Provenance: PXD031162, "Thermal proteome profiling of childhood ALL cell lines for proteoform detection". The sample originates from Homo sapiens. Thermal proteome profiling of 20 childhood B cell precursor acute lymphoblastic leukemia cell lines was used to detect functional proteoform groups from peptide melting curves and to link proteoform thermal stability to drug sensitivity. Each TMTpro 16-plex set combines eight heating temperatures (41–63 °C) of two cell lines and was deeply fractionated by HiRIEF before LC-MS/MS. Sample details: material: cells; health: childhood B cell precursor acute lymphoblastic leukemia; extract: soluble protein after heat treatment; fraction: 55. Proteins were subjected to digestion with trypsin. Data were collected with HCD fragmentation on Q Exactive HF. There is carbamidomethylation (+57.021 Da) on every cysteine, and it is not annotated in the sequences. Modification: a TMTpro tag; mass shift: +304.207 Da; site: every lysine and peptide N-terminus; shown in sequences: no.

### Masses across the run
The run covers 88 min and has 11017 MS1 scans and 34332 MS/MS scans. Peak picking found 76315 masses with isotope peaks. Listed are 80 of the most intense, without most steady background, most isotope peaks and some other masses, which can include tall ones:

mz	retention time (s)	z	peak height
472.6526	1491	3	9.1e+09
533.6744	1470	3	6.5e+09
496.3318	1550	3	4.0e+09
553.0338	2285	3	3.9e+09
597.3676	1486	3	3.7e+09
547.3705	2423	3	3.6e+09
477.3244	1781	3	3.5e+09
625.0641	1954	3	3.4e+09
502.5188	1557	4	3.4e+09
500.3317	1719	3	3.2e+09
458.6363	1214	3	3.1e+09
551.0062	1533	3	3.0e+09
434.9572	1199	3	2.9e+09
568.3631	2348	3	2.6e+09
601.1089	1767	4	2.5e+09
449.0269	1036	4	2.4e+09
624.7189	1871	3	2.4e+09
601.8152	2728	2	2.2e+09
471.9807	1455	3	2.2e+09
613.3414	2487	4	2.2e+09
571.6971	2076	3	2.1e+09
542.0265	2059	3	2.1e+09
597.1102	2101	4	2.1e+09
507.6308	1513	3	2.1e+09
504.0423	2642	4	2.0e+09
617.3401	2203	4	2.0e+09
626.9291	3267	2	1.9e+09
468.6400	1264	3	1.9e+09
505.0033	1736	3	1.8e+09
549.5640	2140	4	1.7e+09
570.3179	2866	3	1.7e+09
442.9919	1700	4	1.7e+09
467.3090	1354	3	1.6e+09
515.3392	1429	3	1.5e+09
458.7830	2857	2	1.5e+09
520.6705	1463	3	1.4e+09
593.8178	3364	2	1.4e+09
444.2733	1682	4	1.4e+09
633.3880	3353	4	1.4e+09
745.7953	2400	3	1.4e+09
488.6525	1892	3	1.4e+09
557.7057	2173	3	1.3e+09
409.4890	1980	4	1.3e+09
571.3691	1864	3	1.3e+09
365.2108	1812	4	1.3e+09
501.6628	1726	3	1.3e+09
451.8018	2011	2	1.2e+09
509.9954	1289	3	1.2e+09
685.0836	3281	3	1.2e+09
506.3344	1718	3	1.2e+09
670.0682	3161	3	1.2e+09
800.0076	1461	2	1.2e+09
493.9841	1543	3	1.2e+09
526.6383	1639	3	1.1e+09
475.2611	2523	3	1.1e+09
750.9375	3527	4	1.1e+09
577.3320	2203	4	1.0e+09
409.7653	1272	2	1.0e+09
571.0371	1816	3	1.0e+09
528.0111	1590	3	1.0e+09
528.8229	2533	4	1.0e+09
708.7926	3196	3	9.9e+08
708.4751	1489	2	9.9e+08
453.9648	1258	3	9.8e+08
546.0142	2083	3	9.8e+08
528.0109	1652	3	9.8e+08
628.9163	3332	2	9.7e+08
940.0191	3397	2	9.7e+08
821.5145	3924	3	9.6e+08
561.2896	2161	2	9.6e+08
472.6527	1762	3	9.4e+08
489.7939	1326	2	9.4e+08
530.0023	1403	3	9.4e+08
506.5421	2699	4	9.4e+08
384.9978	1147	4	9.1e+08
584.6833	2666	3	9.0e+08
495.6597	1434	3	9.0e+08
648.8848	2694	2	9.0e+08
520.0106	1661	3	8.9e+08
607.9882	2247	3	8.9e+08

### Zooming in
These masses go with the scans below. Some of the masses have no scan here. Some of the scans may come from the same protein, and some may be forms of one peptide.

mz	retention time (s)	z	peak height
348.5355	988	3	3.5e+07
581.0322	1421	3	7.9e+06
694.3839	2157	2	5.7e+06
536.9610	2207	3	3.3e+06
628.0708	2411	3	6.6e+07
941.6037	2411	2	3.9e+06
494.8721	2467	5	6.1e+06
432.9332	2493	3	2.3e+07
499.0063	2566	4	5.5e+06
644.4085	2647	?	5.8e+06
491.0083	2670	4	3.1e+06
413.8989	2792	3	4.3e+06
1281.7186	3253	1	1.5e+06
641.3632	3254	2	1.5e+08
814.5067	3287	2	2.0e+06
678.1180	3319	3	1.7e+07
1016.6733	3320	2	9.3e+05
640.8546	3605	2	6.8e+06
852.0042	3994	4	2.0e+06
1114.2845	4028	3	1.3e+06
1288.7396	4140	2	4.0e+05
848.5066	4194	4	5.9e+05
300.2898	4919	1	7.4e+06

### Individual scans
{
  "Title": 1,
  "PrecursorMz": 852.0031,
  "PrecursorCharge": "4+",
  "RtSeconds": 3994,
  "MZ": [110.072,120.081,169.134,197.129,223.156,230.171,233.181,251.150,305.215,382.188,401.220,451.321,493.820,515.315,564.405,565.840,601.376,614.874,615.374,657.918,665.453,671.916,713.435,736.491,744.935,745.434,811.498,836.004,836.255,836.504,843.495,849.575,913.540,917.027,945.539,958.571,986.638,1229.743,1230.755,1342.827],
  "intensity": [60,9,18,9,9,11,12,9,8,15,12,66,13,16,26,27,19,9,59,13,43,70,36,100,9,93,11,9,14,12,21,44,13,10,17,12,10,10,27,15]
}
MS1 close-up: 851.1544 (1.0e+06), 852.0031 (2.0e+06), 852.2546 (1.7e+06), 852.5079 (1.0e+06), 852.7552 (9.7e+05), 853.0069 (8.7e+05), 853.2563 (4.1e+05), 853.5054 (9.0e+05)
Assigned peaks: 110.07 [imm H]; 120.08 [imm F]; 169.13 [int(PV-28)]; 197.13 [int(PV)]; 223.16 [int(HI-28)]; 251.15 [int(HI)]; 305.22 [whole tag]; 382.19 [int(PFH)]; 401.22 [int(PVFG)]; 451.32 [y1]; 493.82 [y6^2]; 515.32 [b3^2]; 564.41 [y2]; 565.84 [b4^2]; 615.37 [b5^2]; 665.45 [y3]; 671.92 [b6^2]; 736.49 [y4]; 745.43 [b7^2]; 836.00 [p-64^4]; 836.26 [p-64^4 M+1]; 836.50 [p-64^4 M+2]; 843.50 [b9^2]; 849.58 [y5]; 917.03 [b10^2]; 945.54 [b11^2]; 958.57 [y15^2]; 986.64 [y6]; 1229.74 [b5]; 1230.76 [y8]; 1342.83 [b6]
Ranking:
1. KYETVIM[+15.9949]PVFGIATPFHIATIK 0.99
From: FACT complex subunit SPT16 (SUPT16H, Q9Y5B9)

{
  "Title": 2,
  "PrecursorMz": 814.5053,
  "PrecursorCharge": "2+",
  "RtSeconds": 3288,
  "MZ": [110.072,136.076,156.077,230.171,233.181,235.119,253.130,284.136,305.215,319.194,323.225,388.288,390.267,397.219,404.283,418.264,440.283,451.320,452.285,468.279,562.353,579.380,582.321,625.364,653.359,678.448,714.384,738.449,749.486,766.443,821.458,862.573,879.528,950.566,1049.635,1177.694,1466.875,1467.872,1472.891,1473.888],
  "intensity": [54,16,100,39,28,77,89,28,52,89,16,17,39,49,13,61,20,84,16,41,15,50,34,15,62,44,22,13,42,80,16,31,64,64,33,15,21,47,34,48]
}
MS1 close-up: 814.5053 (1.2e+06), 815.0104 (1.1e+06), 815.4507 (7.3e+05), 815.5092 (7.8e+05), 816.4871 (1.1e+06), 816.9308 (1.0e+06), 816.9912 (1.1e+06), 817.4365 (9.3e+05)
Assigned peaks: 136.08 [imm Y]; 305.22 [whole tag]; 440.28 [a1]; 451.32 [y1]; 468.28 [b1]; 562.35 [y2-17]; 579.38 [y2]; 582.32 [b2]; 625.36 [a3]; 653.36 [b3]; 678.45 [y3]; 738.45 [a4]; 749.49 [y4]; 766.44 [b4]; 862.57 [y5]; 879.53 [b5]; 950.57 [b6]; 1049.64 [b7]; 1177.69 [b8]
Ranking:
1. YNALLAVQK 0.99
From: V-type proton ATPase subunit H (ATP6V1H, Q9UI12)

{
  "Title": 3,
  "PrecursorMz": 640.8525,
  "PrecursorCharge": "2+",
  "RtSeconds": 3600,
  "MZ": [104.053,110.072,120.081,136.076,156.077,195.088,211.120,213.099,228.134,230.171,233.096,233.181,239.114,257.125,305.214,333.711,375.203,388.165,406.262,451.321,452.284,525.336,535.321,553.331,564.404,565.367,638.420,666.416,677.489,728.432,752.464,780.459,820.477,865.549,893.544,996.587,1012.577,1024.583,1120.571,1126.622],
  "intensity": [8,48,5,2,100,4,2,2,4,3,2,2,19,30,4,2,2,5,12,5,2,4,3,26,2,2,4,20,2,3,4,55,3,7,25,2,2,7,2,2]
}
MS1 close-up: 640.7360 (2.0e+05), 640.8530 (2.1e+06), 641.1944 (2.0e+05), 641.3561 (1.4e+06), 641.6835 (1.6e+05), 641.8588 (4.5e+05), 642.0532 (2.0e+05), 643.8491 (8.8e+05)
Assigned peaks: 104.05 [imm M]; 110.07 [imm H]; 120.08 [imm F]; 156.08 [y1]; 228.13 [int(IN)]; 233.10 [int(MT)]; 239.11 [y2-18]; 257.13 [y2]; 305.21 [whole tag]; 375.20 [int(FIN)]; 388.17 [y3]; 406.26 [b1]; 525.34 [a2]; 535.32 [b2-18]; 553.33 [b2]; 638.42 [a3]; 666.42 [b3]; 752.46 [a4]; 780.46 [b4]; 865.55 [a5]; 893.54 [b5]; 996.59 [a6]; 1024.58 [b6]
Ranking:
1. TFINLMTH 0.99
From: V-type proton ATPase subunit H (ATP6V1H, Q9UI12)

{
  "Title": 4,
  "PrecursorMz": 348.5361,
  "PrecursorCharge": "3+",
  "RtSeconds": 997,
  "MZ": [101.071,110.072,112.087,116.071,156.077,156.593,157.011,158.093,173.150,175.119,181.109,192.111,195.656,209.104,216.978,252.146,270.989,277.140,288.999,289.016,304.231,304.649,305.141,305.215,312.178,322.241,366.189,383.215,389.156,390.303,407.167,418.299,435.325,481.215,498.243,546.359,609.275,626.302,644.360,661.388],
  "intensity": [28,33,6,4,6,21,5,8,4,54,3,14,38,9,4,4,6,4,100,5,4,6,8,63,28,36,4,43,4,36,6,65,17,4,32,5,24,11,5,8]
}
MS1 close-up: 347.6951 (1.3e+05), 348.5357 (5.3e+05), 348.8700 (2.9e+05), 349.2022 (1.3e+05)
Assigned peaks: 110.07 [imm H]; 112.09 [imm R-17]; 156.59 [y2^2]; 158.09 [y1-17]; 175.12 [y1]; 181.11 [int(AH-28)]; 192.11 [y3^2]; 209.10 [int(AH)]; 304.65 [y6-18^2]; 305.14 [y6-17^2]; 305.22 [whole tag]; 312.18 [y2]; 366.19 [y3-17]; 383.22 [y3]; 390.30 [a1]; 418.30 [b1]; 481.22 [y4-17]; 498.24 [y4]; 546.36 [b3]; 609.28 [y6-17]; 626.30 [y6]; 661.39 [b4]
Ranking:
1. IGADAHR 0.75

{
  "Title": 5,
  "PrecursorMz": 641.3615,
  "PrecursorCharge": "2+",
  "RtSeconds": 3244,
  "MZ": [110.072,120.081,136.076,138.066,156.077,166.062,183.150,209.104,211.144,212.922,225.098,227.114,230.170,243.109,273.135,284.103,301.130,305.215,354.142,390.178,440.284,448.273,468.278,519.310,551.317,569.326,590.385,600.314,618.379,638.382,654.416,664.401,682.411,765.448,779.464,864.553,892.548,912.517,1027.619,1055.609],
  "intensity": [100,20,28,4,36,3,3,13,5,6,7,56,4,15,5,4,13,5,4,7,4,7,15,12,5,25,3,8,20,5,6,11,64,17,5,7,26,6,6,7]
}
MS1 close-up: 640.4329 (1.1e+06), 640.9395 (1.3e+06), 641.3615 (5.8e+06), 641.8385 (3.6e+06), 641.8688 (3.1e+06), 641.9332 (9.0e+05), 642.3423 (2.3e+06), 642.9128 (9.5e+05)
Assigned peaks: 110.07 [imm H]; 136.08 [imm Y]; 183.15 [int(LP-28)]; 209.10 [y2-18]; 211.14 [int(LP)]; 227.11 [y2]; 273.14 [int(YH-28)]; 301.13 [int(YH)]; 305.22 [whole tag]; 390.18 [y3]; 440.28 [a1]; 468.28 [b1]; 551.32 [b2-18]; 569.33 [b2]; 600.31 [y5]; 654.42 [a3]; 664.40 [b3-18]; 682.41 [b3]; 779.46 [b4]; 864.55 [a5]; 892.55 [b5]; 1027.62 [a6]; 1055.61 [b6]
Ranking:
1. YTLPLYHA 0.99
From: Aminopeptidase B (RNPEP, Q9H4A4)

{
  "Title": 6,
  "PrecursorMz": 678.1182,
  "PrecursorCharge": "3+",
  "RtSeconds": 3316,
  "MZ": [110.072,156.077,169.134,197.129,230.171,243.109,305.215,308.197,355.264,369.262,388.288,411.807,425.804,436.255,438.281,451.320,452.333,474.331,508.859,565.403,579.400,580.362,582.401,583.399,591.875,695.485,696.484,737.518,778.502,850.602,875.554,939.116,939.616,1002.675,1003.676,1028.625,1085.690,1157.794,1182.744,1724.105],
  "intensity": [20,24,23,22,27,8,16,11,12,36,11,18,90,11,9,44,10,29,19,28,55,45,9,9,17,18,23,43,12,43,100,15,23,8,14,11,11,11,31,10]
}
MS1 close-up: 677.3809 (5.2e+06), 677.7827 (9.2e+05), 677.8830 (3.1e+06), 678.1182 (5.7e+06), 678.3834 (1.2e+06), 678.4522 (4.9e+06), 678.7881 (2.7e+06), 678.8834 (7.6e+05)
Assigned peaks: 169.13 [int(PV-28)]; 197.13 [int(PV)]; 305.22 [whole tag]; 308.20 [int(LPP)]; 369.26 [b1^2]; 425.80 [b2^2]; 438.28 [y5^2]; 451.32 [y1]; 474.33 [b3^2]; 579.40 [b5^2]; 580.36 [y2]; 591.88 [y8^2]; 737.52 [b1]; 778.50 [y4]; 850.60 [b2]; 875.55 [y5]; 1085.69 [y7]; 1157.79 [b5]; 1182.74 [y8]
Ranking:
1. KLPPLPVVEK 0.99
From: Double-stranded RNA-binding protein Staufen homolog 2 (STAU2, Q9NUL3)

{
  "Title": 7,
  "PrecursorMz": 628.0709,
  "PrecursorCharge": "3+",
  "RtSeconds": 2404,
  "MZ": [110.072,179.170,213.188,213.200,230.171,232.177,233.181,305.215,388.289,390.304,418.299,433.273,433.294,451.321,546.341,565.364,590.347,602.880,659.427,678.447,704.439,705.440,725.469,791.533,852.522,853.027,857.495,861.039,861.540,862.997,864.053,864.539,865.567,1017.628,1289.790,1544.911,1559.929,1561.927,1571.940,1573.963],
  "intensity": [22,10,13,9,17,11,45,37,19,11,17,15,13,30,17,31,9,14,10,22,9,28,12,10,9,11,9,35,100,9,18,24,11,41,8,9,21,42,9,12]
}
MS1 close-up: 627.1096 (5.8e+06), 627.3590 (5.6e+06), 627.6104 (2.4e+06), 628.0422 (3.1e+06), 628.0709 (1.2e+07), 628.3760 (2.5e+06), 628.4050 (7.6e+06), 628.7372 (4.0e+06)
Assigned peaks: 305.22 [whole tag]; 433.27 [b1]; 433.29 [b2^2]; 451.32 [y1]; 546.34 [b4^2]; 565.36 [y2]; 602.88 [b5^2]; 659.43 [b6^2]; 678.45 [y3]; 725.47 [y7^2]; 791.53 [y4]; 865.57 [b2]; 1017.63 [y6]
Ranking:
1. QKPELLNK 0.99
From: FACT complex subunit SPT16 (SUPT16H, Q9Y5B9)

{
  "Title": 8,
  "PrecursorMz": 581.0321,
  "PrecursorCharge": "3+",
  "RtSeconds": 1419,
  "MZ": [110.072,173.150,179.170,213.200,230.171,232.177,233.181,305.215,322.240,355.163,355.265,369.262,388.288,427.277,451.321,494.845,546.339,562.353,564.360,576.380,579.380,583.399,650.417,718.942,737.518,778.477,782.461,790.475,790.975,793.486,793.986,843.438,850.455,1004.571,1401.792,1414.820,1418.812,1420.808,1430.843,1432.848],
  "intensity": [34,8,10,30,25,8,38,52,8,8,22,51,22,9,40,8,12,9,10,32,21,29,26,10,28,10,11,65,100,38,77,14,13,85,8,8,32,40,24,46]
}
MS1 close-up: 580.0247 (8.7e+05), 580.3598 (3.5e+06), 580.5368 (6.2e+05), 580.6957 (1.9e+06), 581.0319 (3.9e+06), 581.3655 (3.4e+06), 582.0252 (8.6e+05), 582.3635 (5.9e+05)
Assigned peaks: 305.22 [whole tag]; 355.16 [int(PEQ)]; 369.26 [b1^2]; 451.32 [y1]; 546.34 [b4^2]; 562.35 [y2-17]; 579.38 [y2]; 650.42 [y3]; 737.52 [b1]; 778.48 [y4]; 1004.57 [y6]
Ranking:
1. KPEQAQK 0.99
From: Probable RNA-binding protein 19 (RBM19, Q9Y4C8)

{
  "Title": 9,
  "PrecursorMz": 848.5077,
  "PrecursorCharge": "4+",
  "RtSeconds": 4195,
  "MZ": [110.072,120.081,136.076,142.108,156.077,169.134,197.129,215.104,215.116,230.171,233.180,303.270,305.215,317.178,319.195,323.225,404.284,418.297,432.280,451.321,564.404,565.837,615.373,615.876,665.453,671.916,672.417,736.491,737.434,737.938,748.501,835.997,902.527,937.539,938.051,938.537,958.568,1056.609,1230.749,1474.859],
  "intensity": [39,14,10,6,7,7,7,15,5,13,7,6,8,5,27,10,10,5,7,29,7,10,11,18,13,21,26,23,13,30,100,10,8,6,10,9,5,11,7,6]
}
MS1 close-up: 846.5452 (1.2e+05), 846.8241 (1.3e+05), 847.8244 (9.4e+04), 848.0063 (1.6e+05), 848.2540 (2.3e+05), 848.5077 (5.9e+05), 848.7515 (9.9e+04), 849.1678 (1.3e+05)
Assigned peaks: 110.07 [imm H]; 120.08 [imm F]; 136.08 [imm Y]; 305.22 [whole tag]; 451.32 [y1]; 564.40 [y2]; 565.84 [b4^2]; 615.37 [b5^2]; 615.88 [y8^2]; 665.45 [y3]; 671.92 [b6^2]; 672.42 [b6^2 M+1]; 736.49 [y4]; 737.43 [b7^2]; 737.94 [b7^2 M+1]; 937.54 [b11^2]; 958.57 [y15^2]; 1230.75 [y8]
Ranking:
1. KYETVIMPVFGIATPFHIATIK selected as M+2 0.90
From: FACT complex subunit SPT16 (SUPT16H, Q9Y5B9)

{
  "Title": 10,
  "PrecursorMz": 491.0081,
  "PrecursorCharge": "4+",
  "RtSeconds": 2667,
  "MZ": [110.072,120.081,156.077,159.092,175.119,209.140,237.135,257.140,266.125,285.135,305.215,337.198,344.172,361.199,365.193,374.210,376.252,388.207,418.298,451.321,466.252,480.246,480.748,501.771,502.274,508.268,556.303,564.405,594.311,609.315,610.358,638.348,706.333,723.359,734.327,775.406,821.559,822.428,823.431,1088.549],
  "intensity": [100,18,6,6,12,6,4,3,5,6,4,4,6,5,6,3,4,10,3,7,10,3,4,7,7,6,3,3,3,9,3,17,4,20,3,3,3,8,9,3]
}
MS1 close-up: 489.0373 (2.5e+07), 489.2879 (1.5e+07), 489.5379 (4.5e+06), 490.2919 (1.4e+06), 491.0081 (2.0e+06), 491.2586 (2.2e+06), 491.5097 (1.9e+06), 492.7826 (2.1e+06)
Assigned peaks: 110.07 [imm H]; 120.08 [imm F]; 159.09 [imm W]; 175.12 [y1]; 209.14 [int(HV-28)]; 237.14 [int(HV)]; 257.14 [int(FH-28)]; 266.13 [int(GAH)]; 285.14 [int(FH)]; 305.22 [whole tag]; 361.20 [y2]; 365.19 [int(HVGA)]; 376.25 [b1]; 388.21 [b4^2]; 466.25 [b6^2]; 480.25 [y7^2]; 501.77 [b7^2]; 502.27 [b7^2 M+1]; 508.27 [y3]; 609.32 [y4]; 610.36 [a3]; 638.35 [b3]; 706.33 [y5-17]; 723.36 [y5]; 775.41 [b4]; 822.43 [y6]; 823.43 [y6 M+1]
Ranking:
1. ADFHVGAHVNTFWR 0.99
From: Cleavage and polyadenylation specificity factor subunit 1 (CPSF1, Q10570)

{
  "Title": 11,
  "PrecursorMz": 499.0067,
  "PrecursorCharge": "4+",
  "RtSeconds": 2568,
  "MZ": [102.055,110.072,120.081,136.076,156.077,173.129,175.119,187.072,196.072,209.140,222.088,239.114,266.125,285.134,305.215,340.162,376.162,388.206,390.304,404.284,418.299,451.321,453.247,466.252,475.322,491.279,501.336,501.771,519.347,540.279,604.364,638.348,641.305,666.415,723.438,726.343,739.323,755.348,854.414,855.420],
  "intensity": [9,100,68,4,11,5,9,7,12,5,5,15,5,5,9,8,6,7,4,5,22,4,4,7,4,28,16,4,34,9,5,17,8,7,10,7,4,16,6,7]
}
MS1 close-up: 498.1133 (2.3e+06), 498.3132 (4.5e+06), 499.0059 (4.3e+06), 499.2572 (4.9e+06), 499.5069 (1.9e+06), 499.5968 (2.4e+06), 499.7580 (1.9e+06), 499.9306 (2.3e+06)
Compared with scan 10, the neutral mass is about 31.99 Da heavier. Shared peaks include scan 10's b3, b4^2, b6^2, b7^2 and y1. Shifted by that mass: that scan's y4 to 641.31, y5 to 755.35, y6 to 854.41.
Assigned peaks: 110.07 [imm H]; 120.08 [imm F]; 175.12 [y1]; 266.13 [int(GAH)]; 285.13 [int(FH)]; 305.22 [whole tag]; 376.16 [y2-17]; 388.21 [b4^2]; 466.25 [b6^2]; 491.28 [b2]; 501.77 [b7^2]; 638.35 [b3]; 641.31 [y4]; 755.35 [y5]; 854.41 [y6]; 855.42 [y6 M+1]
Ranking:
1. ADFHVGAHVNTFW[+31.9898]R 0.90
From: Cleavage and polyadenylation specificity factor subunit 1 (CPSF1, Q10570)

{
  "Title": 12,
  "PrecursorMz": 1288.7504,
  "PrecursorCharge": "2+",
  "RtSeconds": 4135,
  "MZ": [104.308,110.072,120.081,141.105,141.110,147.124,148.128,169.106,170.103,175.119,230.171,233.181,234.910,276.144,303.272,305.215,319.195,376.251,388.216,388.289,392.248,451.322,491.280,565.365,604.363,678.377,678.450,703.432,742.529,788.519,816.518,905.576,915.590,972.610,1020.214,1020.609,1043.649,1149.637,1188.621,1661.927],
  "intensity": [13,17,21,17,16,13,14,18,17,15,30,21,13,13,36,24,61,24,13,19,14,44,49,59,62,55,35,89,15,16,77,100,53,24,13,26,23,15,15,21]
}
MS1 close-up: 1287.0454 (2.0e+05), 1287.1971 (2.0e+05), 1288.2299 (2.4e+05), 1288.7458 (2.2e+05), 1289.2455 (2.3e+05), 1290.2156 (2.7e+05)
Assigned peaks: 305.22 [whole tag]; 376.25 [b1]; 451.32 [y1]; 491.28 [b2]; 565.37 [y2]; 604.36 [b3]; 678.45 [y3]; 703.43 [b4]; 788.52 [a5]; 816.52 [b5]; 905.58 [y6]; 915.59 [b6]; 972.61 [b7]; 1020.61 [y7]; 1043.65 [b8]; 1149.64 [y8]; 1661.93 [y14]
Ranking:
1. ADLVIVGAEGVVEN[+0.9840]GGIINK 0.99
From: Translation initiation factor eIF2B subunit alpha (EIF2B1, Q14232)

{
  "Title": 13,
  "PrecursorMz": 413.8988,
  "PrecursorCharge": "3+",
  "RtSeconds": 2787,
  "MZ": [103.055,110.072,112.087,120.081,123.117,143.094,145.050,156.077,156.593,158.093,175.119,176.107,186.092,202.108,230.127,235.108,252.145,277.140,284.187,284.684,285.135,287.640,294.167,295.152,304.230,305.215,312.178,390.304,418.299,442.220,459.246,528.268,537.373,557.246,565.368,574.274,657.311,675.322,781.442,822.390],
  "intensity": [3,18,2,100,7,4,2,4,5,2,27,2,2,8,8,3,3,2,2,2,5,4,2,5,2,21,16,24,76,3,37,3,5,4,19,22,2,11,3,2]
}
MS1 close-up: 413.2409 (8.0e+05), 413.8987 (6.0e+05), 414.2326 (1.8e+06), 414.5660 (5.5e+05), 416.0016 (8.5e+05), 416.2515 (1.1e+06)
Assigned peaks: 110.07 [imm H]; 112.09 [imm R-17]; 120.08 [imm F]; 156.59 [y2^2]; 158.09 [y1-17]; 175.12 [y1]; 230.13 [y3^2]; 285.14 [int(FH)]; 287.64 [y4^2]; 294.17 [y2-18]; 295.15 [y2-17]; 305.22 [whole tag]; 312.18 [y2]; 390.30 [a1]; 418.30 [b1]; 442.22 [y3-17]; 459.25 [y3]; 537.37 [a2]; 557.25 [y4-17]; 565.37 [b2]; 574.27 [y4]; 657.31 [y5-18]; 675.32 [y5]; 781.44 [b4]; 822.39 [y6]
Ranking:
1. LFTN[+0.9840]FHR 0.90
2. IFTN[+0.9840]FHR 0.05
From: Phosphatidylinositol transfer protein alpha isoform (PITPNA, Q00169) (or a close relative)

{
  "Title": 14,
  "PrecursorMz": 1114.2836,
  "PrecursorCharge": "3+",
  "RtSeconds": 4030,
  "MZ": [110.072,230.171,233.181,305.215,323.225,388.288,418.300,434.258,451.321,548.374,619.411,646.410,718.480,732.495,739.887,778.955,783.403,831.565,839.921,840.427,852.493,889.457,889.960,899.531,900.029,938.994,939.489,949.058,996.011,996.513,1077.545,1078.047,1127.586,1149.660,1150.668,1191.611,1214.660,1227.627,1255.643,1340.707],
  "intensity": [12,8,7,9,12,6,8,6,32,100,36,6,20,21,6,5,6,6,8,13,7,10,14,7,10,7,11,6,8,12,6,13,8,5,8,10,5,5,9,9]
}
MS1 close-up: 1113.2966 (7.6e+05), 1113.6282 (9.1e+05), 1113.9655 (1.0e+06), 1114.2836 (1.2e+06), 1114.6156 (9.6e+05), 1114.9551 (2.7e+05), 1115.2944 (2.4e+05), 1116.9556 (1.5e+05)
Assigned peaks: 110.07 [imm H]; 305.22 [whole tag]; 434.26 [b1]; 451.32 [y1]; 548.37 [y2]; 619.41 [y3]; 718.48 [y4]; 831.57 [y5]; 839.92 [b13^2]; 840.43 [b13^2 M+1]; 889.46 [b14^2]; 889.96 [b14^2 M+1]; 938.99 [b15^2]; 939.49 [b15^2 M+1]; 996.01 [b16^2]; 996.51 [b16^2 M+1]; 1077.55 [b17^2]; 1078.05 [b17^2 M+1]; 1227.63 [b9]; 1340.71 [b10]
Ranking:
1. ETFASTASQLHSNVVNYVQQIVAPK selected as M+1 0.95
From: Aminopeptidase B (RNPEP, Q9H4A4)

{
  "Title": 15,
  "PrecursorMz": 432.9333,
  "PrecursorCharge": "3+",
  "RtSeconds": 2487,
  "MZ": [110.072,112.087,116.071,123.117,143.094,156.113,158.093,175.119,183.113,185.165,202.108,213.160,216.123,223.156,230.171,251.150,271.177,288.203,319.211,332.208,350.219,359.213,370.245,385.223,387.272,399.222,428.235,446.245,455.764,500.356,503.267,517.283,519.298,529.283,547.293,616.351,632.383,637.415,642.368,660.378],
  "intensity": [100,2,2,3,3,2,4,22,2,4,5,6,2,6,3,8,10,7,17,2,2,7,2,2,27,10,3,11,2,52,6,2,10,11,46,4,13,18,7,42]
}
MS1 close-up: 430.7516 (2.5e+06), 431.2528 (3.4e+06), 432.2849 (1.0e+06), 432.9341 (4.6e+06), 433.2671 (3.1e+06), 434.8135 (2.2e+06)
Assigned peaks: 112.09 [imm R-17]; 158.09 [y1-17]; 175.12 [y1]; 271.18 [y2-17]; 288.20 [y2]; 370.25 [y3-17]; 387.27 [y3]; 500.36 [y4]
Ranking:
1. LSEYIVLR 0.99
From: Neuron navigator 2 (NAV2, Q8IVL1)

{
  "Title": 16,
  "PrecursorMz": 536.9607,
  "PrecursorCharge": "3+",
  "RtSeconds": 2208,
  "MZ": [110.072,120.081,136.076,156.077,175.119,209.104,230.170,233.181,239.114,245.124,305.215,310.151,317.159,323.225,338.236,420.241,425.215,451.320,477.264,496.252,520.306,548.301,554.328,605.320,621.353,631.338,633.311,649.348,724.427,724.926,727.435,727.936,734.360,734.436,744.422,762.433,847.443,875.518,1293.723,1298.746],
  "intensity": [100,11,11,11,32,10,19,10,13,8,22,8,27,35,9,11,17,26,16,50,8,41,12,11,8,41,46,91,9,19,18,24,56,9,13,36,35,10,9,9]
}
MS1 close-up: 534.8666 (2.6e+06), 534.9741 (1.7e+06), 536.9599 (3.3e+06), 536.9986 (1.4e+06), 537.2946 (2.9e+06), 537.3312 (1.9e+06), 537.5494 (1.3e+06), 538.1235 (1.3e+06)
Assigned peaks: 110.07 [imm H]; 136.08 [imm Y]; 175.12 [y1]; 209.10 [int(HA)]; 239.11 [int(TH)]; 245.12 [y2-17]; 305.22 [whole tag]; 310.15 [int(THA)]; 317.16 [y5^2]; 420.24 [b1]; 425.22 [y3]; 477.26 [b2]; 496.25 [y4]; 520.31 [a3]; 548.30 [b3]; 621.35 [a4]; 631.34 [b4-18]; 633.31 [y5]; 649.35 [b4]; 734.36 [y6]; 734.44 [a5]; 744.42 [b5-18]; 762.43 [b5]; 847.44 [y7]; 875.52 [b6]
Ranking:
1. DGATILTHAYSR 0.99
From: Translation initiation factor eIF2B subunit alpha (EIF2B1, Q14232)

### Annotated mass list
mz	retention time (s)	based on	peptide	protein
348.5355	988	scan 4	IGADAHR (uncertain)	-
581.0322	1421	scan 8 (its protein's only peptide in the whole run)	KPEQAQK	RBM19 (rests on one peptide)
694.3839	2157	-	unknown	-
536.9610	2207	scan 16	DGATILTHAYSR	EIF2B1
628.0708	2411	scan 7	QKPELLNK	SUPT16H
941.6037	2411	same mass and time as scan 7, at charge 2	QKPELLNK	SUPT16H
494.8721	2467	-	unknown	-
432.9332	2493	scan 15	LSEYIVLR	NAV2
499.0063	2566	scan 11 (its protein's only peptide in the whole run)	ADFHVGAHVNTFW[+31.9898]R	CPSF1 (rests on one peptide)
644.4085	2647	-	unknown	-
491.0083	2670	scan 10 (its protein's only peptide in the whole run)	ADFHVGAHVNTFWR	CPSF1 (rests on one peptide)
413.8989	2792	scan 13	LFTN[+0.9840]FHR	PITPNA (or a close relative)
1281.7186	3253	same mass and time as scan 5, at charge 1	YTLPLYHA	RNPEP
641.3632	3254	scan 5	YTLPLYHA	RNPEP
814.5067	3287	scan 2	YNALLAVQK	ATP6V1H
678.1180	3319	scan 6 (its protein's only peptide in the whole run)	KLPPLPVVEK	STAU2 (rests on one peptide)
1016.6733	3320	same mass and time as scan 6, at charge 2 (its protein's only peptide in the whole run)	KLPPLPVVEK	STAU2 (rests on one peptide)
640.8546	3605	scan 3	TFINLMTH	ATP6V1H
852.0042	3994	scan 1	KYETVIM[+15.9949]PVFGIATPFHIATIK	SUPT16H
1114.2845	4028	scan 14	ETFASTASQLHSNVVNYVQQIVAPK selected as M+1	RNPEP
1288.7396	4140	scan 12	ADLVIVGAEGVVEN[+0.9840]GGIINK	EIF2B1
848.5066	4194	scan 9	KYETVIMPVFGIATPFHIATIK selected as M+2	SUPT16H
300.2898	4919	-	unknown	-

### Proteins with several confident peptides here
- Scans 1, 7 and 9: 2 peptides of FACT complex subunit SPT16 (SUPT16H, Q9Y5B9). These scans cover residues 336-343 and 534-555 of its 1047 residues.
- Scans 2 and 3: 2 peptides of V-type proton ATPase subunit H (ATP6V1H, Q9UI12). These scans cover residues 76-83 and 450-458 of its 483 residues.
- Scans 5 and 14: 2 peptides of Aminopeptidase B (RNPEP, Q9H4A4). These scans cover residues 603-610 and 624-648 of its 650 residues.
- Scans 12 and 16: 2 peptides of Translation initiation factor eIF2B subunit alpha (EIF2B1, Q14232). These scans cover residues 121-132 and 190-209 of its 305 residues.